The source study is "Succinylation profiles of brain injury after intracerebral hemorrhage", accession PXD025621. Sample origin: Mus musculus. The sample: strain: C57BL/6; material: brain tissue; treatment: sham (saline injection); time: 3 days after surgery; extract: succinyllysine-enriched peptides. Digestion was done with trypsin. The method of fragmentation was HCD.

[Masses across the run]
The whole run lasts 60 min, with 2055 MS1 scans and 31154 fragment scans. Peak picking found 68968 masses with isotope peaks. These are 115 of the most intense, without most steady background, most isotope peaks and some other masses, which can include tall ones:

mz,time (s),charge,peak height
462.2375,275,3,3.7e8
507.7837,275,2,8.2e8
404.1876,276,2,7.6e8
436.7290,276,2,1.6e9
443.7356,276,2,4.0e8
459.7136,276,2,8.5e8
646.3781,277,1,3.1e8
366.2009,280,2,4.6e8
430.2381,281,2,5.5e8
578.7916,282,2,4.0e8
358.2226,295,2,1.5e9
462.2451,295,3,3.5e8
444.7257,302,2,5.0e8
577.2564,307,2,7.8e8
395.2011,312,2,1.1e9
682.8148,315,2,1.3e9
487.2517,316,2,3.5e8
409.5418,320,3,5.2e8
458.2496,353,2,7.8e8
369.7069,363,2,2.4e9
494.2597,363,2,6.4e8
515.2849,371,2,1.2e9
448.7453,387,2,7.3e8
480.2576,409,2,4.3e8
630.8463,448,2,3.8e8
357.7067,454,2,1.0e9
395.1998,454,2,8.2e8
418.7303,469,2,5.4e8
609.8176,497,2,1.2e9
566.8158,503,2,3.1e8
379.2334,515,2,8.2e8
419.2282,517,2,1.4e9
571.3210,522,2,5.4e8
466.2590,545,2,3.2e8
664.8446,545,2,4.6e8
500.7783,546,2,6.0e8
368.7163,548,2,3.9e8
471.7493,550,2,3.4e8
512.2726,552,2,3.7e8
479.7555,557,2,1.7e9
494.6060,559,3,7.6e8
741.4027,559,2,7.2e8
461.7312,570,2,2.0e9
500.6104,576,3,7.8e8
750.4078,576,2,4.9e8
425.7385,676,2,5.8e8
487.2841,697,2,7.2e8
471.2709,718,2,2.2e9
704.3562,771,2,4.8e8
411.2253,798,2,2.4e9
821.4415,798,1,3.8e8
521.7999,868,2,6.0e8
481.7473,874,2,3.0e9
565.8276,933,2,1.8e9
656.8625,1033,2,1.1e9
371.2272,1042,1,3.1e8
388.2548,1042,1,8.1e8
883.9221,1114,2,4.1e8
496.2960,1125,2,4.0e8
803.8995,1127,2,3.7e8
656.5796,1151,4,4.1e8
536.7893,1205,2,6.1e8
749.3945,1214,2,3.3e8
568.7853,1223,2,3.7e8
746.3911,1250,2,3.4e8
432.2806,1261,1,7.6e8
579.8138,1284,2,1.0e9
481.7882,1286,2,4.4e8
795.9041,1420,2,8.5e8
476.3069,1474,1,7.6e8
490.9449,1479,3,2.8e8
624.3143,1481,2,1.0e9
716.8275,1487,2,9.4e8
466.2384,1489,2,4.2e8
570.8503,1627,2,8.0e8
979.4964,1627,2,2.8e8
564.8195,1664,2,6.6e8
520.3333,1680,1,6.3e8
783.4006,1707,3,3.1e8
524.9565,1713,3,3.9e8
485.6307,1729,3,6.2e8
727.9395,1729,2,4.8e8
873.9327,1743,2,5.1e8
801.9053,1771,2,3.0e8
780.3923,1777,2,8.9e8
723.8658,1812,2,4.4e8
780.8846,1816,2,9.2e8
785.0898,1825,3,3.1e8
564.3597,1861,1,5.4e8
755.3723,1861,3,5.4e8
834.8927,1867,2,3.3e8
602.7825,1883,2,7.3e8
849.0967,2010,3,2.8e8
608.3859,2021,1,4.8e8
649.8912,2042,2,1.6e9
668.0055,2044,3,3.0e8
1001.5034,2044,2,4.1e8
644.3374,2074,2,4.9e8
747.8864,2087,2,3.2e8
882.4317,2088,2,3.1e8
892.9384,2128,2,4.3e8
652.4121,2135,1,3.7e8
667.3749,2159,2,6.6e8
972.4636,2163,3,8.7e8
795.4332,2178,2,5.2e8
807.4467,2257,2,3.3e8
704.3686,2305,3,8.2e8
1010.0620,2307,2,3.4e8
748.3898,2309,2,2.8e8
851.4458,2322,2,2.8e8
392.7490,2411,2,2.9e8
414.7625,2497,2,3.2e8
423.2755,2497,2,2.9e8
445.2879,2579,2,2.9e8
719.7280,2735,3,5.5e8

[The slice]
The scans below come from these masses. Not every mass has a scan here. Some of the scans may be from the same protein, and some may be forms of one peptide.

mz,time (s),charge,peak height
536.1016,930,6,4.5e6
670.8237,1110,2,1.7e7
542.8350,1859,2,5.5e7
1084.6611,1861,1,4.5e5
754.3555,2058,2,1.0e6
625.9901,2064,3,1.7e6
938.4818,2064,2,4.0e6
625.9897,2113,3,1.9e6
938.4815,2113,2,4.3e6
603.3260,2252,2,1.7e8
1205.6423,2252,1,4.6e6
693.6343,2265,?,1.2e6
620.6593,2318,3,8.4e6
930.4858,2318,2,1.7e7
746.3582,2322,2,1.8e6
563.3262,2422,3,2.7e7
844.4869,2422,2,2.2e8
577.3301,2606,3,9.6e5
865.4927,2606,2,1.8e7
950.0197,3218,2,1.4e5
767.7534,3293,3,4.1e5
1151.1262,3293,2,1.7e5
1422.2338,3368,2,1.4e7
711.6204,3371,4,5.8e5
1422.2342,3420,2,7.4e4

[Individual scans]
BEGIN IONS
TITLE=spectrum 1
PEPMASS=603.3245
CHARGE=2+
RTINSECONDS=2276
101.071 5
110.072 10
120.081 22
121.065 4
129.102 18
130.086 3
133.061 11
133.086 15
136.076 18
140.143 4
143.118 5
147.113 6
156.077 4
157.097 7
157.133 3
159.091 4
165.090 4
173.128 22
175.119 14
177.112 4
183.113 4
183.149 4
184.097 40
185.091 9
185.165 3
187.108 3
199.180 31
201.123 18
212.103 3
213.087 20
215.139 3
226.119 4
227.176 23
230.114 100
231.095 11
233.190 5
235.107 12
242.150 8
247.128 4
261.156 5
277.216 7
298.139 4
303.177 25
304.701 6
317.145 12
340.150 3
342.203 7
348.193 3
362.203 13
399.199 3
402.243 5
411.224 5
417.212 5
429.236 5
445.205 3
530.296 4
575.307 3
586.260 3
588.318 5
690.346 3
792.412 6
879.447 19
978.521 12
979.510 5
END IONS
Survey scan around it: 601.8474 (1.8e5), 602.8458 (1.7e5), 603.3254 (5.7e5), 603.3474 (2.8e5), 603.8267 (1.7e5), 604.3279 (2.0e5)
Peptide call: TVLK[+100.0160]SFLSPN
Match confidence: 40%
From: ATP synthase peripheral stalk subunit OSCP, mitochondrial (Atp5po, Q9DB20), if the peptide is right
Matched peaks: 133.061 (y1), 230.114 (y2), 317.145 (y3), 201.123 (b2), 212.103 (y2-H2O), 213.087 (y2-NH3), 183.113 (b2-H2O), 173.128 (a2), 348.193 (internal SFL), 411.224 (internal LK[+100.0160]S-H2O), 429.236 (internal LK[+100.0160]S), 120.081 (imm(F))

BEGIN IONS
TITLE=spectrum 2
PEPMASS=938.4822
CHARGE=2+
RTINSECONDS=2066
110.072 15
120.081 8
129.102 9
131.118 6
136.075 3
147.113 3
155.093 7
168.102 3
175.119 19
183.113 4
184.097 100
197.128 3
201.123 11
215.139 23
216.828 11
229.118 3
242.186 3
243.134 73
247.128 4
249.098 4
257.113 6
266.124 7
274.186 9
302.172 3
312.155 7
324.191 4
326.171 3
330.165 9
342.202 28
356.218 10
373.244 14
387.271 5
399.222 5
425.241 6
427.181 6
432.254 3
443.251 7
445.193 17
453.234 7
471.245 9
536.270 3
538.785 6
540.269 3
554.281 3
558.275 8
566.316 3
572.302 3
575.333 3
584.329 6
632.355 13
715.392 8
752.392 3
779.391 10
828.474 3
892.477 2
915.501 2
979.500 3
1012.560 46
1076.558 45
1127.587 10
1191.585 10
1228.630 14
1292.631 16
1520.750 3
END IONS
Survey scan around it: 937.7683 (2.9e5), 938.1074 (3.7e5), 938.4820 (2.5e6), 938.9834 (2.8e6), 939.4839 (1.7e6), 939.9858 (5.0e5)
Peptide call: LEIK[+100.0160]TDPSIM[+15.9949]GGMIVR
Match confidence: 99%
From: ATP synthase peripheral stalk subunit OSCP, mitochondrial (Atp5po, Q9DB20)
Matched peaks: 175.119 (y1), 274.186 (y2), 387.271 (y3), 575.333 (y5), 632.355 (y6), 779.391 (y7), 892.477 (y8), 979.500 (y9), 1076.558 (y10), 538.785 (y10++), 1191.585 (y11), 1292.631 (y12), 1520.750 (y13), 243.134 (b2), 356.218 (b3), 584.329 (b4), 715.392 (y7-CH4SO), 828.474 (y8-CH4SO), 915.501 (y9-CH4SO), 1012.560 (y10-CH4SO), 1127.587 (y11-CH4SO), 1228.630 (y12-CH4SO), 566.316 (b4-H2O), 215.139 (a2), 425.241 (internal IK[+100.0160]T-H2O), 427.181 (internal K[+100.0160]TD-H2O), 443.251 (internal IK[+100.0160]T), 445.193 (internal K[+100.0160]TD), 453.234 (internal EIK[+100.0160]-H2O), 471.245 (internal EIK[+100.0160]), 558.275 (internal IK[+100.0160]TD)

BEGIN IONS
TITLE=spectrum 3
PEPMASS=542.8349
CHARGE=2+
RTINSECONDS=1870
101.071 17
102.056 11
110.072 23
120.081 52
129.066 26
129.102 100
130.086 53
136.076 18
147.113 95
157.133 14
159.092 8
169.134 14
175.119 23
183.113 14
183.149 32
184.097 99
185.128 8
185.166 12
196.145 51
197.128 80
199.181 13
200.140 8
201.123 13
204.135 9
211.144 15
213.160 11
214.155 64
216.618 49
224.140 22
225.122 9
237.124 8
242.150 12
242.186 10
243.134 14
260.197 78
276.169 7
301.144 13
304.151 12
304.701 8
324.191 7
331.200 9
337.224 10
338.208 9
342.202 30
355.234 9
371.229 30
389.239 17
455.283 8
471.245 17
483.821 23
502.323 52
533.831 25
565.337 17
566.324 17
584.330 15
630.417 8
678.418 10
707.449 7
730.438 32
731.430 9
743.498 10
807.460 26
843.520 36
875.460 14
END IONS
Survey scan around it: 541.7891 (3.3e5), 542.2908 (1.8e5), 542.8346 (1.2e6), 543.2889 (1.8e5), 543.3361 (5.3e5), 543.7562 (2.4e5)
Peptide call: QILK[+100.0160]LEIK
Match confidence: 90%
From: ATP synthase peripheral stalk subunit OSCP, mitochondrial (Atp5po, Q9DB20) (or a close relative)
Matched peaks: 147.113 (y1), 260.197 (y2), 389.239 (y3), 502.323 (y4), 730.438 (y5), 843.520 (y6), 242.150 (b2), 355.234 (b3), 129.102 (y1-H2O), 130.086 (y1-NH3), 242.186 (y2-H2O), 371.229 (y3-H2O), 224.140 (b2-H2O), 225.122 (b2-NH3), 337.224 (b3-H2O), 338.208 (b3-NH3), 565.337 (b4-H2O), 566.324 (b4-NH3), 678.418 (b5-H2O), 807.460 (b6-H2O), 101.071 (a1), 214.155 (a2), 533.831 (parent-H2O++), 243.134 (internal LE), 342.202 (internal LK[+100.0160]), 455.283 (internal ILK[+100.0160]), 471.245 (internal K[+100.0160]LE), 584.330 (internal LK[+100.0160]LE), 102.056 (imm(E))

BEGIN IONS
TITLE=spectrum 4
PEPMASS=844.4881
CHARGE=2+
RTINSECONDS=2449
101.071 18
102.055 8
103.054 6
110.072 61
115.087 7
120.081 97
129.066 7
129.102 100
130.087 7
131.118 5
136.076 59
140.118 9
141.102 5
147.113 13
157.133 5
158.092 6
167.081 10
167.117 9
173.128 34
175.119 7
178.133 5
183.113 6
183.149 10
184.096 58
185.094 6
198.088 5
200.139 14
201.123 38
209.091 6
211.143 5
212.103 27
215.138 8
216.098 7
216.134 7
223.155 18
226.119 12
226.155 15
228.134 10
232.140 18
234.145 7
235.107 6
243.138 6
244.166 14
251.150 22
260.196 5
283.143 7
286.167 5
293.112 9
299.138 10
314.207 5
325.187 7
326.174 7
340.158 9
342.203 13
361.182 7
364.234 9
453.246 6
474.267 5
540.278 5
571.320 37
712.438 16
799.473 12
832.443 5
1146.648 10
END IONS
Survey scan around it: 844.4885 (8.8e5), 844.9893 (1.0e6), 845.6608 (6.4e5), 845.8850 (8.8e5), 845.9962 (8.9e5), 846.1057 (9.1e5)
Peptide call: TVLK[+100.0160]SFLSPNQILK
Match confidence: 99%
From: ATP synthase peripheral stalk subunit OSCP, mitochondrial (Atp5po, Q9DB20)
Matched peaks: 147.113 (y1), 260.196 (y2), 712.438 (y6), 799.473 (y7), 1146.648 (y10), 201.123 (b2), 314.207 (b3), 129.102 (y1-H2O), 130.087 (y1-NH3), 183.113 (b2-H2O), 173.128 (a2), 453.246 (internal PNQI), 101.071 (imm(Q)), 120.081 (imm(F))

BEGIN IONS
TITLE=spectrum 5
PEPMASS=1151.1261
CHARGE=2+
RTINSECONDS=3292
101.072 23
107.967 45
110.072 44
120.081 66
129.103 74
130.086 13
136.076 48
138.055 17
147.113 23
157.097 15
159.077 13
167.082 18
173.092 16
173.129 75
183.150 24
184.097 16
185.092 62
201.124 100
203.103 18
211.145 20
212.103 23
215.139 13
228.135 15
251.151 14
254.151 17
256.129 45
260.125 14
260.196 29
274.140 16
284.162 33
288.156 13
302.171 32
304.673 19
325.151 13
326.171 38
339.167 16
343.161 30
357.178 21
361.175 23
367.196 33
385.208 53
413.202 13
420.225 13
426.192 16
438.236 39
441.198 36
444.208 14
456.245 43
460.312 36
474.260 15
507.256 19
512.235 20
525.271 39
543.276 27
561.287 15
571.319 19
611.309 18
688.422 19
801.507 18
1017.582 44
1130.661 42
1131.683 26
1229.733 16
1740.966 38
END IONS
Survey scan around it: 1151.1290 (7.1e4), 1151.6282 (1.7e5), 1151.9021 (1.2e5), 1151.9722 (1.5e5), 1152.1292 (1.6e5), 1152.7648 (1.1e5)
Peptide call: TVTTASPLDDAVLSELK[+100.0160]TVLK
Match confidence: 90%
From: ATP synthase peripheral stalk subunit OSCP, mitochondrial (Atp5po, Q9DB20)
Matched peaks: 147.113 (y1), 260.196 (y2), 460.312 (y4), 688.422 (y5), 801.507 (y6), 1017.582 (y8), 1130.661 (y9), 1229.733 (y10), 1740.966 (y15), 201.124 (b2), 302.171 (b3), 474.260 (b5), 561.287 (b6), 129.103 (y1-H2O), 130.086 (y1-NH3), 284.162 (b3-H2O), 385.208 (b4-H2O), 456.245 (b5-H2O), 543.276 (b6-H2O), 173.129 (a2), 256.129 (internal ASP), 260.125 (internal TAS), 274.140 (internal TTA), 326.171 (internal PLD), 357.178 (internal TASP), 413.202 (internal SPLD), 441.198 (internal PLDD), 512.235 (internal PLDDA)

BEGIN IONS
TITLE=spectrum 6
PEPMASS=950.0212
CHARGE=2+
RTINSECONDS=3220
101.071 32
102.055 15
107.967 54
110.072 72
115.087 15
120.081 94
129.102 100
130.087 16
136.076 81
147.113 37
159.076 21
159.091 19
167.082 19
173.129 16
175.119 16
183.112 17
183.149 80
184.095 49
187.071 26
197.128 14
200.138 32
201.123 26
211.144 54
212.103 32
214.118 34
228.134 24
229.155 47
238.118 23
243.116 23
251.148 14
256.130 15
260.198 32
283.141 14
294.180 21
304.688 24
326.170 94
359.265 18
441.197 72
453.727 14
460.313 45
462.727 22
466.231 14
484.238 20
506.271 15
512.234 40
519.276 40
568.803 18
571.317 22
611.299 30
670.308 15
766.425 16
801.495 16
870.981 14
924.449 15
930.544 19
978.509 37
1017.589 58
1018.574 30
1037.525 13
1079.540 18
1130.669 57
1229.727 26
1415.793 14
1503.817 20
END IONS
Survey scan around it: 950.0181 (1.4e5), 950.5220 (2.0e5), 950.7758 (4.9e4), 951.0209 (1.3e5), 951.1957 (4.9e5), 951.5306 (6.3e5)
Compared with scan 5, the neutral mass is about 402.21 Da lighter. Recurring here: scan 5's y1, y2, y4, y6, y8, y9 and y10. Moved by the same mass: that scan's b6 to 159.076 (b2 here).
Peptide call: ASPLDDAVLSELK[+100.0160]TVLK
Match confidence: 90%
From: ATP synthase peripheral stalk subunit OSCP, mitochondrial (Atp5po, Q9DB20)
Matched peaks: 147.113 (y1), 260.198 (y2), 359.265 (y3), 460.313 (y4), 801.495 (y6), 930.544 (y7), 1017.589 (y8), 1130.669 (y9), 1229.727 (y10), 1415.793 (y12), 870.981 (y15++), 159.076 (b2), 256.130 (b3), 484.238 (b5), 670.308 (b7), 129.102 (y1-H2O), 130.087 (y1-NH3), 238.118 (b3-H2O), 466.231 (b5-H2O), 228.134 (a3), 326.170 (internal PLD), 441.197 (internal PLDD), 512.234 (internal PLDDA), 611.299 (internal PLDDAV), 102.055 (imm(E))

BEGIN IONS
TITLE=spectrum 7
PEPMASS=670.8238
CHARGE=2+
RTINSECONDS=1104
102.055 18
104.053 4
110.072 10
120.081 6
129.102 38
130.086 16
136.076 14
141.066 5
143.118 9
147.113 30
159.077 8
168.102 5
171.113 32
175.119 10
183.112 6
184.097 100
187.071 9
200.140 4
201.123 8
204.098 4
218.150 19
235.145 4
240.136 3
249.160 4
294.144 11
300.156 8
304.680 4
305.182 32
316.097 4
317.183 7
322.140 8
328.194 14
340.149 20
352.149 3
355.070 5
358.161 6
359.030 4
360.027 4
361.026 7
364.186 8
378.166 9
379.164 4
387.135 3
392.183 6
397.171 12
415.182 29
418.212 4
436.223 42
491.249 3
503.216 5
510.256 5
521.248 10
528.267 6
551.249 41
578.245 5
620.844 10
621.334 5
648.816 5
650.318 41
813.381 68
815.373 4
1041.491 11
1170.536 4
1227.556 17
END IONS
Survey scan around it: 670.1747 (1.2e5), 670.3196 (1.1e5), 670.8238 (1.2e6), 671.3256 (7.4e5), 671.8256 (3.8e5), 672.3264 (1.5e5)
Peptide call: IGEK[+100.0160]YVDMSAK
Match confidence: 99%
From: ATP synthase peripheral stalk subunit OSCP, mitochondrial (Atp5po, Q9DB20)
Matched peaks: 147.113 (y1), 218.150 (y2), 305.182 (y3), 436.223 (y4), 551.249 (y5), 650.318 (y6), 813.381 (y7), 1041.491 (y8), 521.248 (y8++), 1170.536 (y9), 1227.556 (y10), 171.113 (b2), 300.156 (b3), 528.267 (b4), 129.102 (y1-H2O), 130.086 (y1-NH3), 200.140 (y2-H2O), 201.123 (y2-NH3), 418.212 (y4-H2O), 510.256 (b4-H2O), 143.118 (a2), 141.066 (internal SA-H2O), 159.077 (internal SA), 187.071 (internal GE), 340.149 (internal EK[+100.0160]-H2O), 358.161 (internal EK[+100.0160]), 364.186 (internal K[+100.0160]Y-CO), 378.166 (internal YVD), 392.183 (internal K[+100.0160]Y), 397.171 (internal GEK[+100.0160]-H2O), 415.182 (internal GEK[+100.0160]), 491.249 (internal K[+100.0160]YV), 578.245 (internal GEK[+100.0160]Y), 102.055 (imm(E)), 104.053 (imm(M)), 136.076 (imm(Y))

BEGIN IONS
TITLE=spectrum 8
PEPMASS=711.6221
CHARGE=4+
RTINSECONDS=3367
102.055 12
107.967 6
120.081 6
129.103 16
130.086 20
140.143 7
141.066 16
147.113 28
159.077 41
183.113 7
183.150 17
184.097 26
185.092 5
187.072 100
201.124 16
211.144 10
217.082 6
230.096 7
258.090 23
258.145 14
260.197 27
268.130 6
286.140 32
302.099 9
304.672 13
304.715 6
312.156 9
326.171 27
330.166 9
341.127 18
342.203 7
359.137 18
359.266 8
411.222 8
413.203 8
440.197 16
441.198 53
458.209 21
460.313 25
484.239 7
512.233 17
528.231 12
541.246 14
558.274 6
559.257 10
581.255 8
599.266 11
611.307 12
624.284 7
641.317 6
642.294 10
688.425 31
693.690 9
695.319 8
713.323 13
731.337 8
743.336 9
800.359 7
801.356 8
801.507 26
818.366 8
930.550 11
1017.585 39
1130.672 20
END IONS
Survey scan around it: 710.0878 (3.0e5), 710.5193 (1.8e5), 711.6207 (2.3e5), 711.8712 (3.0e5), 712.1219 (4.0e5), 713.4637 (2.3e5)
Relative to scan 5, the neutral mass is about 542.22 Da heavier. Recurring here: scan 5's y1, y2, y4, y5, y6, y8 and y9. Shifted by that mass: that scan's b2 to 743.336 (b7 here).
Peptide call: GEVPC[+57.0215]TVTTASPLDDAVLSELK[+100.0160]TVLK
Match confidence: 90%
From: ATP synthase peripheral stalk subunit OSCP, mitochondrial (Atp5po, Q9DB20)
Matched peaks: 147.113 (y1), 260.197 (y2), 359.266 (y3), 460.313 (y4), 688.425 (y5), 801.507 (y6), 930.550 (y7), 1017.585 (y8), 1130.672 (y9), 187.072 (b2), 286.140 (b3), 743.336 (b7), 129.103 (y1-H2O), 130.086 (y1-NH3), 268.130 (b3-H2O), 159.077 (a2), 258.145 (a3), 183.113 (internal TV-H2O), 183.150 (internal PL-CO), 185.092 (internal SP), 201.124 (internal TV), 211.144 (internal PL), 217.082 (internal SE), 230.096 (internal PC[+57.0215]-CO), 258.090 (internal PC[+57.0215]), 302.099 (internal DDA), 312.156 (internal K[+100.0160]T-H2O), 326.171 (internal EVP), 330.166 (internal K[+100.0160]T), 341.127 (internal PC[+57.0215]T-H2O), 342.203 (internal LK[+100.0160]), 359.137 (internal PC[+57.0215]T), 413.203 (internal SPLD), 441.198 (internal PLDD), 458.209 (internal VPC[+57.0215]T), 512.233 (internal PLDDA), 558.274 (internal SELK[+100.0160]), 559.257 (internal PC[+57.0215]TVT), 611.307 (internal PLDDAV), 102.055 (imm(E))

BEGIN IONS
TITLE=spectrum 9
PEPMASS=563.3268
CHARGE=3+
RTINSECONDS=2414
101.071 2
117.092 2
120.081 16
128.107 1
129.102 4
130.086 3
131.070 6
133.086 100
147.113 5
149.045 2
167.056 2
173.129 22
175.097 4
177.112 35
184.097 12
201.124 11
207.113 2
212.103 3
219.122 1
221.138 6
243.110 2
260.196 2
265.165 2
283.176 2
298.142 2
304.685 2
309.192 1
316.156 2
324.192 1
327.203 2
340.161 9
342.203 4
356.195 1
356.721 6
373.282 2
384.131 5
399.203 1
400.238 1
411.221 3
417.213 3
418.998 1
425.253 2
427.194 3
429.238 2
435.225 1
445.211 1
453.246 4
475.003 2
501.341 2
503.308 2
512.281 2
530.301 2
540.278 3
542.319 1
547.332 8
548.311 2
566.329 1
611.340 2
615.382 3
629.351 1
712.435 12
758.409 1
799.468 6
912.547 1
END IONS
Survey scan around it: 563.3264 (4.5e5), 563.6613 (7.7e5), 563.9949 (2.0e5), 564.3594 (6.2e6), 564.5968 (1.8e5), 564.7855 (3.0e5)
The same neutral mass as scan 4, at another charge. Recurring here: that scan's b2, y1, y2, y6 and y7.
Peptide call: TVLK[+100.0160]SFLSPNQILK
Match confidence: 98%
From: ATP synthase peripheral stalk subunit OSCP, mitochondrial (Atp5po, Q9DB20)
Matched peaks: 147.113 (y1), 260.196 (y2), 373.282 (y3), 501.341 (y4), 615.382 (y5), 712.435 (y6), 356.721 (y6++), 799.468 (y7), 400.238 (y7++), 912.547 (y8), 201.124 (b2), 542.319 (b4), 629.351 (b5), 129.102 (y1-H2O), 130.086 (y1-NH3), 611.340 (b5-H2O), 758.409 (b6-H2O), 173.129 (a2), 340.161 (internal PNQ), 356.195 (internal NQI), 411.221 (internal LK[+100.0160]S-H2O), 427.194 (internal SPNQ), 429.238 (internal LK[+100.0160]S), 435.225 (internal SFLS), 453.246 (internal PNQI), 566.329 (internal PNQIL), 101.071 (imm(Q)), 120.081 (imm(F))

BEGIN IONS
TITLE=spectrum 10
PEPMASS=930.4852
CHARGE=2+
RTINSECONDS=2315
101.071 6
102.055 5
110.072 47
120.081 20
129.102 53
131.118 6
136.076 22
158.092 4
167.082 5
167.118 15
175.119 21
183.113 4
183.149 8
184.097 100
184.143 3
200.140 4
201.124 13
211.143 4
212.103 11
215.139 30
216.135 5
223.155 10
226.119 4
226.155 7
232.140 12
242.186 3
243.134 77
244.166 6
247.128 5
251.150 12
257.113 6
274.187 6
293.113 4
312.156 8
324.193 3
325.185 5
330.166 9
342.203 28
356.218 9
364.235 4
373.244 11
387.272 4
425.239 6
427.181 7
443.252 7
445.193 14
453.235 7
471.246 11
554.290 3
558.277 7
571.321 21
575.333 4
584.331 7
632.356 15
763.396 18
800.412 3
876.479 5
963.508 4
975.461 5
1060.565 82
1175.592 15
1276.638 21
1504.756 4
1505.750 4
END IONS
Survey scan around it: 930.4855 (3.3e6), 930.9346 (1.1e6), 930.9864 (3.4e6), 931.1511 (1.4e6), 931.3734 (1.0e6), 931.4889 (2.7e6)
Relative to scan 2, the neutral mass is about 15.99 Da lighter. The peaks in common include scan 2's b2, b3, b4, y1, y2, y3, y5 and y6. Shifted by that mass: scan 2's y7 to 763.396, y8 to 876.479, y9 to 963.508, y10 to 1060.565, y11 to 1175.592.
Peptide call: LEIK[+100.0160]TDPSIMGGMIVR
Match confidence: 99%
From: ATP synthase peripheral stalk subunit OSCP, mitochondrial (Atp5po, Q9DB20)
Matched peaks: 175.119 (y1), 274.187 (y2), 387.272 (y3), 575.333 (y5), 632.356 (y6), 763.396 (y7), 876.479 (y8), 963.508 (y9), 1060.565 (y10), 1175.592 (y11), 1276.638 (y12), 1504.756 (y13), 243.134 (b2), 356.218 (b3), 584.331 (b4), 800.412 (b6), 158.092 (y1-NH3), 215.139 (a2), 425.239 (internal IK[+100.0160]T-H2O), 427.181 (internal K[+100.0160]TD-H2O), 443.252 (internal IK[+100.0160]T), 445.193 (internal K[+100.0160]TD), 453.235 (internal EIK[+100.0160]-H2O), 471.246 (internal EIK[+100.0160]), 558.277 (internal IK[+100.0160]TD), 102.055 (imm(E)), 1505.750 (y13 13C)

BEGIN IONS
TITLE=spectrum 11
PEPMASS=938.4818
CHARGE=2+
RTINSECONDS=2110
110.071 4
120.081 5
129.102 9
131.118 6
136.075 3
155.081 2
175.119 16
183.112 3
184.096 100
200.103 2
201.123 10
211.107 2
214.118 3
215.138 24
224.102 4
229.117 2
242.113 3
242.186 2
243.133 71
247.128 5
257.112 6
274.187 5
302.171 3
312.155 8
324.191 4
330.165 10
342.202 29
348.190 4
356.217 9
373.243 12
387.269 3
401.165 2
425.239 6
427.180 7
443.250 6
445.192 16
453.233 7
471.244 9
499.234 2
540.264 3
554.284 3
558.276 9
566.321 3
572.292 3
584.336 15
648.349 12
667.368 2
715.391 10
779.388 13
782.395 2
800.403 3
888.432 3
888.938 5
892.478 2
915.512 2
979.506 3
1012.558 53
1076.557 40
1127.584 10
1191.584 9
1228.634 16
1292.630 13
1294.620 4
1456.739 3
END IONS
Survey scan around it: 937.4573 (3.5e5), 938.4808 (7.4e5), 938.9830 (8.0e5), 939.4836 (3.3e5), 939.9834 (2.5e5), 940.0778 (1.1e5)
Same precursor as scan 2. A modification may sit on another residue here, which would move the fragments between the two sites. Recurring here: scan 2's y2, y3, y7, y8, y9, y10, y11 and y12.
Peptide call: LEIK[+100.0160]TDPSIMGGM[+15.9949]IVR
Match confidence: 98%
From: ATP synthase peripheral stalk subunit OSCP, mitochondrial (Atp5po, Q9DB20)
Matched peaks: 175.119 (y1), 274.187 (y2), 387.269 (y3), 648.349 (y6), 779.388 (y7), 892.478 (y8), 979.506 (y9), 1076.557 (y10), 1191.584 (y11), 1292.630 (y12), 243.133 (b2), 356.217 (b3), 800.403 (b6), 715.391 (y7-CH4SO), 915.512 (y9-CH4SO), 1012.558 (y10-CH4SO), 1127.584 (y11-CH4SO), 1228.634 (y12-CH4SO), 1456.739 (y13-CH4SO), 566.321 (b4-H2O), 667.368 (b5-H2O), 782.395 (b6-H2O), 215.138 (a2), 401.165 (internal TDPS), 425.239 (internal IK[+100.0160]T-H2O), 427.180 (internal K[+100.0160]TD-H2O), 443.250 (internal IK[+100.0160]T), 445.192 (internal K[+100.0160]TD), 453.233 (internal EIK[+100.0160]-H2O), 471.244 (internal EIK[+100.0160]), 558.276 (internal IK[+100.0160]TD), 572.292 (internal EIK[+100.0160]T)

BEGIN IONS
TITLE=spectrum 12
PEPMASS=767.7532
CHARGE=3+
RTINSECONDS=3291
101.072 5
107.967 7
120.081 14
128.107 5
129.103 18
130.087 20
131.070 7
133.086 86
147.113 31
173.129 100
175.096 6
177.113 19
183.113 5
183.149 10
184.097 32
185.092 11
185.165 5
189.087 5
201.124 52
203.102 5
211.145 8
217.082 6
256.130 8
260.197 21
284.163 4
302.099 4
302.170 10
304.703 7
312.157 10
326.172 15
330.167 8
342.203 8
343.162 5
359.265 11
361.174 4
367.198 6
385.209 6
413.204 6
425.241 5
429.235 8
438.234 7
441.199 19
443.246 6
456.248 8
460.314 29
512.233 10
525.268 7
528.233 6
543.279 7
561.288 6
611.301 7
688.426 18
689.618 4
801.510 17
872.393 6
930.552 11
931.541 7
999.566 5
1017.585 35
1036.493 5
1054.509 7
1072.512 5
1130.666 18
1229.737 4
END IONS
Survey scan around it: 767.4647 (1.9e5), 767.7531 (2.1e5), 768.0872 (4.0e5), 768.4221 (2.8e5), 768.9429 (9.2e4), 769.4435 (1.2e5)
The same neutral mass as scan 5, in a different charge state and at about the same time. The peaks in common include scan 5's y1, y2, y4, y5, y6, y8, y9 and y10.
Peptide call: TVTTASPLDDAVLSELK[+100.0160]TVLK
Match confidence: 90%
From: ATP synthase peripheral stalk subunit OSCP, mitochondrial (Atp5po, Q9DB20)
Matched peaks: 147.113 (y1), 260.197 (y2), 359.265 (y3), 460.314 (y4), 688.426 (y5), 801.510 (y6), 930.552 (y7), 1017.585 (y8), 1130.666 (y9), 1229.737 (y10), 201.124 (b2), 302.170 (b3), 561.288 (b6), 1072.512 (b11), 129.103 (y1-H2O), 130.087 (y1-NH3), 999.566 (y8-H2O), 183.113 (b2-H2O), 284.163 (b3-H2O), 385.209 (b4-H2O), 456.248 (b5-H2O), 543.279 (b6-H2O), 1054.509 (b11-H2O), 173.129 (a2), 183.149 (internal PL-CO), 185.092 (internal SP), 189.087 (internal SE-CO), 203.102 (internal TT), 211.145 (internal PL), 217.082 (internal SE), 256.130 (internal ASP), 302.099 (internal DDA), 312.157 (internal K[+100.0160]T-H2O), 326.172 (internal PLD), 330.167 (internal K[+100.0160]T), 342.203 (internal LK[+100.0160]), 361.174 (internal TTAS), 413.204 (internal SPLD), 429.235 (internal K[+100.0160]TV), 441.199 (internal PLDD), 512.233 (internal PLDDA), 611.301 (internal PLDDAV)

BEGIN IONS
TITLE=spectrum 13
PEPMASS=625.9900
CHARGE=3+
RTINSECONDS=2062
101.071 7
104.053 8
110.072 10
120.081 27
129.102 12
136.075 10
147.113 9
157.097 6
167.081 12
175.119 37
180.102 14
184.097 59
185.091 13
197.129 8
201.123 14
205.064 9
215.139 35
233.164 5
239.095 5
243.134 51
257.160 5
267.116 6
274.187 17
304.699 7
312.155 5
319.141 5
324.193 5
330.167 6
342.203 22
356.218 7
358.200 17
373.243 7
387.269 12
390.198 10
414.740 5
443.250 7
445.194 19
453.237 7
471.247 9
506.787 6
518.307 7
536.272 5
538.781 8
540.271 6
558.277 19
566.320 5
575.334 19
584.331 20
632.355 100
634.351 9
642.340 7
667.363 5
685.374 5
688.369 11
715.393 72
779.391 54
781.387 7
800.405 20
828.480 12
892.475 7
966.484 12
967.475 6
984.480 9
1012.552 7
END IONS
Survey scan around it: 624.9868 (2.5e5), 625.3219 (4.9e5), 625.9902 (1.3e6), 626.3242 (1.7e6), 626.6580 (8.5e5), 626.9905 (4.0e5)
The same neutral mass as scan 11, in a different charge state. A modification may sit on another residue here, which would move the fragments between the two sites. The peaks in common include scan 11's b2, b3, b6, y1, y2, y3, y7 and y8.
Peptide call: LEIK[+100.0160]TDPSIM[+15.9949]GGMIVR
Match confidence: 99%
From: ATP synthase peripheral stalk subunit OSCP, mitochondrial (Atp5po, Q9DB20)
Matched peaks: 175.119 (y1), 274.187 (y2), 387.269 (y3), 518.307 (y4), 575.334 (y5), 632.355 (y6), 779.391 (y7), 390.198 (y7++), 892.475 (y8), 538.781 (y10++), 243.134 (b2), 356.218 (b3), 584.331 (b4), 685.374 (b5), 800.405 (b6), 984.480 (b8), 257.160 (y2-NH3), 715.393 (y7-CH4SO), 358.200 (y7-CH4SO++), 828.480 (y8-CH4SO), 506.787 (y10-CH4SO++), 566.320 (b4-H2O), 667.363 (b5-H2O), 966.484 (b8-H2O), 215.139 (a2), 157.097 (internal PS-CO), 167.081 (internal PS-H2O), 185.091 (internal PS), 201.123 (internal SI), 205.064 (internal M[+15.9949]G), 312.155 (internal K[+100.0160]T-H2O), 330.167 (internal K[+100.0160]T), 342.203 (internal IK[+100.0160]), 443.250 (internal IK[+100.0160]T), 445.194 (internal K[+100.0160]TD), 453.237 (internal EIK[+100.0160]-H2O), 471.247 (internal EIK[+100.0160]), 558.277 (internal IK[+100.0160]TD), 104.053 (imm(M))

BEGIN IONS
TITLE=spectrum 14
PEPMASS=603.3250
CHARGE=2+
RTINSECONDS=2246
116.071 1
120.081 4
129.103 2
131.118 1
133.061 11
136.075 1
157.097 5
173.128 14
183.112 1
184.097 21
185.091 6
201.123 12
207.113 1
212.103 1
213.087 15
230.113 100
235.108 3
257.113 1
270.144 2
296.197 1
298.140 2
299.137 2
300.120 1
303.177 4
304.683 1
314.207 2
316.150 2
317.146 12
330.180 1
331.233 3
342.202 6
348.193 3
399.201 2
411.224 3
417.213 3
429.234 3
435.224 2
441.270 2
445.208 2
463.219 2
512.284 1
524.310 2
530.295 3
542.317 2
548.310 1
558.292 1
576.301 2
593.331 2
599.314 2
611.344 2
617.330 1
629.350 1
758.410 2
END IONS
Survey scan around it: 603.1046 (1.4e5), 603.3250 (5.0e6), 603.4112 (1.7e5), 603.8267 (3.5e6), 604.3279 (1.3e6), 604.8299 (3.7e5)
Relative to scan 9, the neutral mass is about 482.32 Da lighter. Recurring here: that scan's b2, b4 and b5. Moved by the same mass: that scan's y5 to 133.061 (y1 here), y6 to 230.113 (y2 here), y7 to 317.146 (y3 here).
Peptide call: TVLK[+100.0160]SFLSPN
Match confidence: 90%
From: ATP synthase peripheral stalk subunit OSCP, mitochondrial (Atp5po, Q9DB20)
Matched peaks: 133.061 (y1), 230.113 (y2), 317.146 (y3), 201.123 (b2), 314.207 (b3), 542.317 (b4), 629.350 (b5), 212.103 (y2-H2O), 213.087 (y2-NH3), 299.137 (y3-H2O), 300.120 (y3-NH3), 183.112 (b2-H2O), 296.197 (b3-H2O), 524.310 (b4-H2O), 611.344 (b5-H2O), 758.410 (b6-H2O), 173.128 (a2), 157.097 (internal SP-CO), 185.091 (internal SP), 207.113 (internal SF-CO), 235.108 (internal SF), 298.140 (internal K[+100.0160]S-H2O), 316.150 (internal K[+100.0160]S), 330.180 (internal SFL-H2O), 342.202 (internal LK[+100.0160]), 348.193 (internal SFL), 411.224 (internal LK[+100.0160]S-H2O), 429.234 (internal LK[+100.0160]S), 435.224 (internal SFLS), 441.270 (internal VLK[+100.0160]), 445.208 (internal K[+100.0160]SF-H2O), 463.219 (internal K[+100.0160]SF), 576.301 (internal LK[+100.0160]SF), 120.081 (imm(F))

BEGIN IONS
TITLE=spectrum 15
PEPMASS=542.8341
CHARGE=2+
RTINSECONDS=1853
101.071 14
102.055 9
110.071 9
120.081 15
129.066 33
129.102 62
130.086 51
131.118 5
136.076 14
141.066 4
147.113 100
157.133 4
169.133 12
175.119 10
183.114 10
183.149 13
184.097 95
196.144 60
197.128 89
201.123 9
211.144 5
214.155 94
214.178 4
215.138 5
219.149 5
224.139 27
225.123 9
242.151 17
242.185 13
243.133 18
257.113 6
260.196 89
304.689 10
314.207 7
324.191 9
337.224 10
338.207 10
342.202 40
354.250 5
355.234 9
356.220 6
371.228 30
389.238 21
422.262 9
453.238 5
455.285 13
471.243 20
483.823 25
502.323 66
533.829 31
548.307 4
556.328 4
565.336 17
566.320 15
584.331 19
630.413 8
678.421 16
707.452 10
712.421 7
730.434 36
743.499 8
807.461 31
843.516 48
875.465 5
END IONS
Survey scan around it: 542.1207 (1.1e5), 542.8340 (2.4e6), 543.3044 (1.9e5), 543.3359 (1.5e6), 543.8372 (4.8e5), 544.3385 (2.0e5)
The same precursor as scan 3 and at about the same time. The peaks in common include scan 3's b2, b3, y1, y2, y3, y4, y5 and y6.
Peptide call: QILK[+100.0160]LEIK
Match confidence: 90%
From: ATP synthase peripheral stalk subunit OSCP, mitochondrial (Atp5po, Q9DB20) (or a close relative)
Matched peaks: 147.113 (y1), 260.196 (y2), 389.238 (y3), 502.323 (y4), 730.434 (y5), 843.516 (y6), 422.262 (y6++), 242.151 (b2), 355.234 (b3), 129.102 (y1-H2O), 130.086 (y1-NH3), 242.185 (y2-H2O), 371.228 (y3-H2O), 712.421 (y5-H2O), 224.139 (b2-H2O), 225.123 (b2-NH3), 337.224 (b3-H2O), 338.207 (b3-NH3), 565.336 (b4-H2O), 566.320 (b4-NH3), 678.421 (b5-H2O), 807.461 (b6-H2O), 101.071 (a1), 214.155 (a2), 533.829 (parent-H2O++), 215.138 (internal LE-CO), 243.133 (internal LE), 314.207 (internal LK[+100.0160]-CO), 342.202 (internal LK[+100.0160]), 356.220 (internal LEI), 455.285 (internal ILK[+100.0160]), 471.243 (internal K[+100.0160]LE), 584.331 (internal LK[+100.0160]LE), 102.055 (imm(E))

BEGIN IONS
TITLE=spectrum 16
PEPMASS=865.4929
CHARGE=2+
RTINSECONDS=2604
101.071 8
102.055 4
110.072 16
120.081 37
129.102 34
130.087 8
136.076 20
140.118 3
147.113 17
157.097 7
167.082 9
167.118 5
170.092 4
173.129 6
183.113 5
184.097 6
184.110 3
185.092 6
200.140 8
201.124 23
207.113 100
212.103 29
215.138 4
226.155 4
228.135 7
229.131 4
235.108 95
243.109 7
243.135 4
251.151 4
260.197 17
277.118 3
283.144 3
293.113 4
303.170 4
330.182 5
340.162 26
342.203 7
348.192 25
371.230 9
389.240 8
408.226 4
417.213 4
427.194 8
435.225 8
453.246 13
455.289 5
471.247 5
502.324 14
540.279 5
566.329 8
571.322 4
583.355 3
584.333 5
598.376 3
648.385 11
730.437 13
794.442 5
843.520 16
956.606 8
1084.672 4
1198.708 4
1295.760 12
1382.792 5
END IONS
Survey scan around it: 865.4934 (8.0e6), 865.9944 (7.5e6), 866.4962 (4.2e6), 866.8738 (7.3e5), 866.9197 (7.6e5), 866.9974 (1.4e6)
Relative to scan 3, the neutral mass is about 645.32 Da heavier. The peaks in common include that scan's y1, y2, y3, y4, y5 and y6.
Peptide call: SFLSPNQILK[+100.0160]LEIK
Match confidence: 99%
From: ATP synthase peripheral stalk subunit OSCP, mitochondrial (Atp5po, Q9DB20)
Matched peaks: 147.113 (y1), 260.197 (y2), 389.240 (y3), 502.324 (y4), 730.437 (y5), 843.520 (y6), 956.606 (y7), 1084.672 (y8), 1198.708 (y9), 1295.760 (y10), 648.385 (y10++), 1382.792 (y11), 235.108 (b2), 348.192 (b3), 435.225 (b4), 129.102 (y1-H2O), 130.087 (y1-NH3), 371.230 (y3-H2O), 330.182 (b3-H2O), 417.213 (b4-H2O), 207.113 (a2), 157.097 (internal SP-CO), 167.082 (internal SP-H2O), 173.129 (internal LS-CO), 183.113 (internal LS-H2O), 184.110 (internal PN-CO), 185.092 (internal SP), 201.124 (internal LS), 212.103 (internal PN), 215.138 (internal LE-CO), 243.109 (internal NQ), 243.135 (internal LE), 340.162 (internal PNQ), 342.203 (internal LK[+100.0160]), 427.194 (internal SPNQ), 453.246 (internal PNQI), 455.289 (internal ILK[+100.0160]), 471.247 (internal K[+100.0160]LE), 566.329 (internal PNQIL), 584.333 (internal LK[+100.0160]LE), 794.442 (internal PNQILK[+100.0160]), 101.071 (imm(Q)), 102.055 (imm(E)), 120.081 (imm(F))

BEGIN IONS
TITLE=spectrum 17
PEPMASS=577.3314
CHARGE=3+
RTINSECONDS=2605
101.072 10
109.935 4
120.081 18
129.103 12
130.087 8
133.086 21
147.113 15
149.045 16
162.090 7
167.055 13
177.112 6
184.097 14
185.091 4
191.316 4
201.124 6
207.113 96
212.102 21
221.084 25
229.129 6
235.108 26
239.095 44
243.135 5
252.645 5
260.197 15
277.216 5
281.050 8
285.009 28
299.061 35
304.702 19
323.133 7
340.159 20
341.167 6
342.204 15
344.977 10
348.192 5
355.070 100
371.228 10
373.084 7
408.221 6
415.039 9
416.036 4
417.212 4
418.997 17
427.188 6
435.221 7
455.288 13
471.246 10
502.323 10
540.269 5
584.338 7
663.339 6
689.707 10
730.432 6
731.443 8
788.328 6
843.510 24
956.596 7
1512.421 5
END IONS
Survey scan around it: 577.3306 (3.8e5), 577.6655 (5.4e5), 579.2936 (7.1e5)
Same neutral mass as scan 16, at another charge and at about the same time. Shared peaks include that scan's b3, b4, y1, y2, y4, y5, y6 and y7.
Peptide call: SFLSPNQILK[+100.0160]LEIK
Match confidence: 99%
From: ATP synthase peripheral stalk subunit OSCP, mitochondrial (Atp5po, Q9DB20)
Matched peaks: 147.113 (y1), 260.197 (y2), 502.323 (y4), 730.432 (y5), 843.510 (y6), 956.596 (y7), 235.108 (b2), 348.192 (b3), 435.221 (b4), 129.103 (y1-H2O), 130.087 (y1-NH3), 371.228 (y3-H2O), 417.212 (b4-H2O), 207.113 (a2), 340.159 (internal PNQ), 455.288 (internal ILK[+100.0160]), 471.246 (internal K[+100.0160]LE), 101.072 (imm(Q)), 120.081 (imm(F))

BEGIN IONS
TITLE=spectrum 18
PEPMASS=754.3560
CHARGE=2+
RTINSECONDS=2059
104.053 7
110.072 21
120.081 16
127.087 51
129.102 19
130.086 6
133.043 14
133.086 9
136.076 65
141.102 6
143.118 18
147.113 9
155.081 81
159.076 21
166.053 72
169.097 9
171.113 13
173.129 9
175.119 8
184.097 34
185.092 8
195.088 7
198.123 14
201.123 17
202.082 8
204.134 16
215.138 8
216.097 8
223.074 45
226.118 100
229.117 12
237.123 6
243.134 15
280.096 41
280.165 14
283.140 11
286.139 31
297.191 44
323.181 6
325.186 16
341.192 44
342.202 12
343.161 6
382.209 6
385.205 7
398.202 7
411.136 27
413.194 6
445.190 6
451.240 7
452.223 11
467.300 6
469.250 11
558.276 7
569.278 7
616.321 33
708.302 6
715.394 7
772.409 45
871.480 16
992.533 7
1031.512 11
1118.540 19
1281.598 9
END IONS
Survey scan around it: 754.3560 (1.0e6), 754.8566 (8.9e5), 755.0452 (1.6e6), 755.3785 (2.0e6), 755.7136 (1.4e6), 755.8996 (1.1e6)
Compared with scan 11, the neutral mass is about 368.25 Da lighter. Shared peaks include that scan's b2. Shifted by that mass: that scan's y6 to 280.096 (y3 here), y7 to 411.136 (y4 here), y10 to 708.302 (y7 here).
Peptide call: LEIK[+100.0160]TDPSIMGGM[+15.9949]
Match confidence: 90%
From: ATP synthase peripheral stalk subunit OSCP, mitochondrial (Atp5po, Q9DB20)
Matched peaks: 166.053 (y1), 223.074 (y2), 280.096 (y3), 411.136 (y4), 708.302 (y7), 243.134 (b2), 159.076 (y2-CH4SO), 216.097 (y3-CH4SO), 215.138 (a2), 104.053 (imm(M))

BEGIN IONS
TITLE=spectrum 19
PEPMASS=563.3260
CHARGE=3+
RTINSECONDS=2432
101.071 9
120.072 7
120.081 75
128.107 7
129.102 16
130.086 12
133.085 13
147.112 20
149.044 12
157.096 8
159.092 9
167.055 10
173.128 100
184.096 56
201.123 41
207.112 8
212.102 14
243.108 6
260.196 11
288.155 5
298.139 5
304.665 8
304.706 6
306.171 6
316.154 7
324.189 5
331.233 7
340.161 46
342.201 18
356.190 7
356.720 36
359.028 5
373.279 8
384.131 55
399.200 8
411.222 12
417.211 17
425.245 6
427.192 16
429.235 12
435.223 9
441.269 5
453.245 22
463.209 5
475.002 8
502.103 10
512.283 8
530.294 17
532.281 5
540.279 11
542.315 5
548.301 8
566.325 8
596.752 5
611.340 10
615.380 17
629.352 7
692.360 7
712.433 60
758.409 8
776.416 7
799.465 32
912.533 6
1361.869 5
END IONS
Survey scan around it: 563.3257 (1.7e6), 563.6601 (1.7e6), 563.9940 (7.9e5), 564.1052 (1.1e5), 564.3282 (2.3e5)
The same precursor as scan 9 and at about the same time. Recurring here: that scan's b5, y1, y2, y3, y5, y6, y6++ and y7.
Peptide call: TVLK[+100.0160]SFLSPNQILK
Match confidence: 98%
From: ATP synthase peripheral stalk subunit OSCP, mitochondrial (Atp5po, Q9DB20)
Matched peaks: 147.112 (y1), 260.196 (y2), 373.279 (y3), 615.380 (y5), 712.433 (y6), 356.720 (y6++), 799.465 (y7), 201.123 (b2), 542.315 (b4), 629.352 (b5), 776.416 (b6), 129.102 (y1-H2O), 130.086 (y1-NH3), 611.340 (b5-H2O), 306.171 (b5-H2O++), 758.409 (b6-H2O), 173.128 (a2), 212.102 (internal PN), 243.108 (internal NQ), 340.161 (internal PNQ), 342.201 (internal LK[+100.0160]), 356.190 (internal NQI), 411.222 (internal LK[+100.0160]S-H2O), 427.192 (internal SPNQ), 429.235 (internal LK[+100.0160]S), 435.223 (internal SFLS), 441.269 (internal VLK[+100.0160]), 453.245 (internal PNQI), 566.325 (internal PNQIL), 101.071 (imm(Q)), 120.081 (imm(F))

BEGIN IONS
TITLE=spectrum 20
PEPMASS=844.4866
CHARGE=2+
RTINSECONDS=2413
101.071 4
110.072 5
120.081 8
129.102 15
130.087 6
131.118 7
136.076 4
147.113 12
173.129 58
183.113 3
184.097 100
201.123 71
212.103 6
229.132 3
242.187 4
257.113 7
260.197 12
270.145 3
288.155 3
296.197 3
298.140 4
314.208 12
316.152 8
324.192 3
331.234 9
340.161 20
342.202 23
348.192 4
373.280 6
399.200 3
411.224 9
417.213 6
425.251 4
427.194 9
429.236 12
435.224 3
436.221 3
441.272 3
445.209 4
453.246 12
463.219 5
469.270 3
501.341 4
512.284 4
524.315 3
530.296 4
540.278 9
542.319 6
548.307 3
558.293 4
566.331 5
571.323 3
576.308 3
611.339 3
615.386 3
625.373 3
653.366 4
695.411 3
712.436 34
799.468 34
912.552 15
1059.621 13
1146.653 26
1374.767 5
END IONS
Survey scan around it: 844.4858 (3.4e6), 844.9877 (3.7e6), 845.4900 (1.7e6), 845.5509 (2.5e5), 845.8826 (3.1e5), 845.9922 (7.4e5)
Same neutral mass as scan 9, at another charge and at about the same time. Recurring here: that scan's y1, y2, y3, y4, y5, y6, y7 and y8.
Peptide call: TVLK[+100.0160]SFLSPNQILK
Match confidence: 99%
From: ATP synthase peripheral stalk subunit OSCP, mitochondrial (Atp5po, Q9DB20)
Matched peaks: 147.113 (y1), 260.197 (y2), 373.280 (y3), 501.341 (y4), 615.386 (y5), 712.436 (y6), 799.468 (y7), 912.552 (y8), 1059.621 (y9), 1146.653 (y10), 1374.767 (y11), 201.123 (b2), 314.208 (b3), 542.319 (b4), 129.102 (y1-H2O), 130.087 (y1-NH3), 242.187 (y2-H2O), 695.411 (y6-NH3), 183.113 (b2-H2O), 296.197 (b3-H2O), 611.339 (b5-H2O), 173.129 (a2), 212.103 (internal PN), 288.155 (internal K[+100.0160]S-CO), 298.140 (internal K[+100.0160]S-H2O), 316.152 (internal K[+100.0160]S), 340.161 (internal PNQ), 342.202 (internal LK[+100.0160]), 348.192 (internal SFL), 411.224 (internal LK[+100.0160]S-H2O), 427.194 (internal SPNQ), 429.236 (internal LK[+100.0160]S), 435.224 (internal SFLS), 441.272 (internal VLK[+100.0160]), 445.209 (internal K[+100.0160]SF-H2O), 453.246 (internal PNQI), 463.219 (internal K[+100.0160]SF), 566.331 (internal PNQIL), 101.071 (imm(Q)), 120.081 (imm(F))

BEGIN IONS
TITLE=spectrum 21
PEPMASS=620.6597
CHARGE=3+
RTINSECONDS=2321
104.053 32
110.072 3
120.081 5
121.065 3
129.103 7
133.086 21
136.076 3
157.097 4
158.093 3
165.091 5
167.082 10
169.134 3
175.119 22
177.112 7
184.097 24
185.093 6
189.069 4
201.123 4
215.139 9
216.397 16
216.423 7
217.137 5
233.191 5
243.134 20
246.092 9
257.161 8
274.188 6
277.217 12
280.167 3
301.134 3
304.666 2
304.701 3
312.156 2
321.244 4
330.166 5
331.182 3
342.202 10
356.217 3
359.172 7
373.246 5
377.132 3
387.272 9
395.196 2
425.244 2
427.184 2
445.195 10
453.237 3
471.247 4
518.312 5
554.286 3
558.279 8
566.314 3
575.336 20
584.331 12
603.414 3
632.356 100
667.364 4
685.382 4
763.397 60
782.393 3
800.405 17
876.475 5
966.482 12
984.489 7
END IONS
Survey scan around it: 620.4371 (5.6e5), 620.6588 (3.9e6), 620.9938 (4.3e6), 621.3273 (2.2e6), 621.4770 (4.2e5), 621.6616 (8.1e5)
The same neutral mass as scan 10, at another charge and at about the same time. Recurring here: that scan's b6, y1, y2, y3, y5, y6, y7 and y8.
Peptide call: LEIK[+100.0160]TDPSIMGGMIVR
Match confidence: 99%
From: ATP synthase peripheral stalk subunit OSCP, mitochondrial (Atp5po, Q9DB20)
Matched peaks: 175.119 (y1), 274.188 (y2), 387.272 (y3), 518.312 (y4), 575.336 (y5), 632.356 (y6), 763.397 (y7), 876.475 (y8), 243.134 (b2), 356.217 (b3), 584.331 (b4), 685.382 (b5), 800.405 (b6), 984.489 (b8), 158.093 (y1-NH3), 257.161 (y2-NH3), 566.314 (b4-H2O), 667.364 (b5-H2O), 782.393 (b6-H2O), 966.482 (b8-H2O), 215.139 (a2), 157.097 (internal PS-CO), 167.082 (internal PS-H2O), 185.093 (internal PS), 189.069 (internal MG), 201.123 (internal SI), 246.092 (internal MGG), 312.156 (internal K[+100.0160]T-H2O), 330.166 (internal K[+100.0160]T), 342.202 (internal IK[+100.0160]), 359.172 (internal IMGG), 377.132 (internal MGGM), 427.184 (internal K[+100.0160]TD-H2O), 445.195 (internal K[+100.0160]TD), 453.237 (internal EIK[+100.0160]-H2O), 471.247 (internal EIK[+100.0160]), 558.279 (internal IK[+100.0160]TD), 104.053 (imm(M))

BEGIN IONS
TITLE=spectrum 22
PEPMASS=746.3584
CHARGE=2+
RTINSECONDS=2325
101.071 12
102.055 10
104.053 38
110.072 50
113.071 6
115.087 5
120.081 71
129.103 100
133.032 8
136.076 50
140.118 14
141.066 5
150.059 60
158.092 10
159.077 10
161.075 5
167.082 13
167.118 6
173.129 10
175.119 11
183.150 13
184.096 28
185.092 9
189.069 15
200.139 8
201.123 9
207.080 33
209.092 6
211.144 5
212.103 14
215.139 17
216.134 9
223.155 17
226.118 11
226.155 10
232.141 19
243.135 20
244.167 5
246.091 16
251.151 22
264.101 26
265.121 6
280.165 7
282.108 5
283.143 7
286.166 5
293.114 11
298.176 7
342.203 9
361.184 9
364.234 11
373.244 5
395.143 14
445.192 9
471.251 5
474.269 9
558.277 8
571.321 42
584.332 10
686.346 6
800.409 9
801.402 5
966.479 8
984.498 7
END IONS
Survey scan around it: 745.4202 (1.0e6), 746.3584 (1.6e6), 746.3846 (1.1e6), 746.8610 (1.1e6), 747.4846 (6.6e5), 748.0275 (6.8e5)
Compared with scan 18, the neutral mass is about 16.00 Da lighter. Recurring here: scan 18's b2. Moved by the same mass: that scan's y1 to 150.059, y2 to 207.080, y3 to 264.101, y4 to 395.143.
Peptide call: LEIK[+100.0160]TDPSIMGGM
Match confidence: 90%
From: ATP synthase peripheral stalk subunit OSCP, mitochondrial (Atp5po, Q9DB20)
Matched peaks: 150.059 (y1), 207.080 (y2), 264.101 (y3), 395.143 (y4), 243.135 (b2), 584.332 (b4), 800.409 (b6), 984.498 (b8), 189.069 (y2-H2O), 246.091 (y3-H2O), 966.479 (b8-H2O), 215.139 (a2), 280.165 (internal PSI-H2O), 298.176 (internal PSI), 445.192 (internal K[+100.0160]TD), 558.277 (internal IK[+100.0160]TD), 102.055 (imm(E)), 104.053 (imm(M))

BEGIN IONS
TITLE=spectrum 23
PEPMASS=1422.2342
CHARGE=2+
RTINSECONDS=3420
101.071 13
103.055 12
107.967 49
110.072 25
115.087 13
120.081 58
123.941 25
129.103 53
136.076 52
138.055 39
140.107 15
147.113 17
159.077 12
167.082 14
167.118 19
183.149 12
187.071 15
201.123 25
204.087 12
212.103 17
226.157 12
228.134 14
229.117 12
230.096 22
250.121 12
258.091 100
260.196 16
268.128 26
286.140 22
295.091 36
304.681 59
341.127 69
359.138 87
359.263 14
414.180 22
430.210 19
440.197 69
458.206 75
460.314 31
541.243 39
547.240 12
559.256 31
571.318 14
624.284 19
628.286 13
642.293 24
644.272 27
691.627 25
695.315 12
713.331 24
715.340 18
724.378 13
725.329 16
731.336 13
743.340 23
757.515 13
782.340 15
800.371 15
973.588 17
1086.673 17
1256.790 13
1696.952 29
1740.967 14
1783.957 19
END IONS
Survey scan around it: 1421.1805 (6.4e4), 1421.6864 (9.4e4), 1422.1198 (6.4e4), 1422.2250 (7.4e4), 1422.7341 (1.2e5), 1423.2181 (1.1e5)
The same neutral mass as scan 8, at another charge. Recurring here: scan 8's b2, b3, b7, y1, y2, y3 and y4.
Peptide call: GEVPC[+57.0215]TVTTASPLDDAVLSELK[+100.0160]TVLK
Match confidence: 90%
From: ATP synthase peripheral stalk subunit OSCP, mitochondrial (Atp5po, Q9DB20)
Matched peaks: 147.113 (y1), 260.196 (y2), 359.263 (y3), 460.314 (y4), 1740.967 (y15), 187.071 (b2), 286.140 (b3), 644.272 (b6), 743.340 (b7), 129.103 (y1-H2O), 268.128 (b3-H2O), 725.329 (b7-H2O), 159.077 (a2), 715.340 (a7)

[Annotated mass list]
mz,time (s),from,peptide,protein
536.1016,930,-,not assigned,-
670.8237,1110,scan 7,IGEK[+100.0160]YVDMSAK,Atp5po
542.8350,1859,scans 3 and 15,QILK[+100.0160]LEIK,Atp5po (or a close relative)
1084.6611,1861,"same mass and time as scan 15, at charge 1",QILK[+100.0160]LEIK,Atp5po (or a close relative)
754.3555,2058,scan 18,LEIK[+100.0160]TDPSIMGGM[+15.9949],Atp5po
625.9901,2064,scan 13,LEIK[+100.0160]TDPSIM[+15.9949]GGMIVR,Atp5po
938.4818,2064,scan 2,LEIK[+100.0160]TDPSIM[+15.9949]GGMIVR,Atp5po
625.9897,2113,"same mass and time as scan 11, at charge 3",LEIK[+100.0160]TDPSIMGGM[+15.9949]IVR,Atp5po
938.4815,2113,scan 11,LEIK[+100.0160]TDPSIMGGM[+15.9949]IVR,Atp5po
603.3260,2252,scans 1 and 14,TVLK[+100.0160]SFLSPN,Atp5po
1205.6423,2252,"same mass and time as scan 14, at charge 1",TVLK[+100.0160]SFLSPN,Atp5po
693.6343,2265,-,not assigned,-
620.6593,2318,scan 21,LEIK[+100.0160]TDPSIMGGMIVR,Atp5po
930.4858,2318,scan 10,LEIK[+100.0160]TDPSIMGGMIVR,Atp5po
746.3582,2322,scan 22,LEIK[+100.0160]TDPSIMGGM,Atp5po
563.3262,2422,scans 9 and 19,TVLK[+100.0160]SFLSPNQILK,Atp5po
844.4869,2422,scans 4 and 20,TVLK[+100.0160]SFLSPNQILK,Atp5po
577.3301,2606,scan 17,SFLSPNQILK[+100.0160]LEIK,Atp5po
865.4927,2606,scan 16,SFLSPNQILK[+100.0160]LEIK,Atp5po
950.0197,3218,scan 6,ASPLDDAVLSELK[+100.0160]TVLK,Atp5po
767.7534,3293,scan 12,TVTTASPLDDAVLSELK[+100.0160]TVLK,Atp5po
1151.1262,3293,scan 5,TVTTASPLDDAVLSELK[+100.0160]TVLK,Atp5po
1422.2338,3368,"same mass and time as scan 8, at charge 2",GEVPC[+57.0215]TVTTASPLDDAVLSELK[+100.0160]TVLK,Atp5po
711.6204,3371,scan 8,GEVPC[+57.0215]TVTTASPLDDAVLSELK[+100.0160]TVLK,Atp5po
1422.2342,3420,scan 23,GEVPC[+57.0215]TVTTASPLDDAVLSELK[+100.0160]TVLK,Atp5po

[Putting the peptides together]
- Scans 2, 3, 4, 5, 6, 7, 8, 9, 10, 11, 12, 13, 14, 15, 16, 17, 18, 19, 20, 21, 22 and 23: 10 peptides of ATP synthase peripheral stalk subunit OSCP, mitochondrial (Atp5po, Q9DB20). These scans cover residues 137-199 of its 213 residues. 1 of the peptides could also come from a close relative. Scan 1 may belong here too.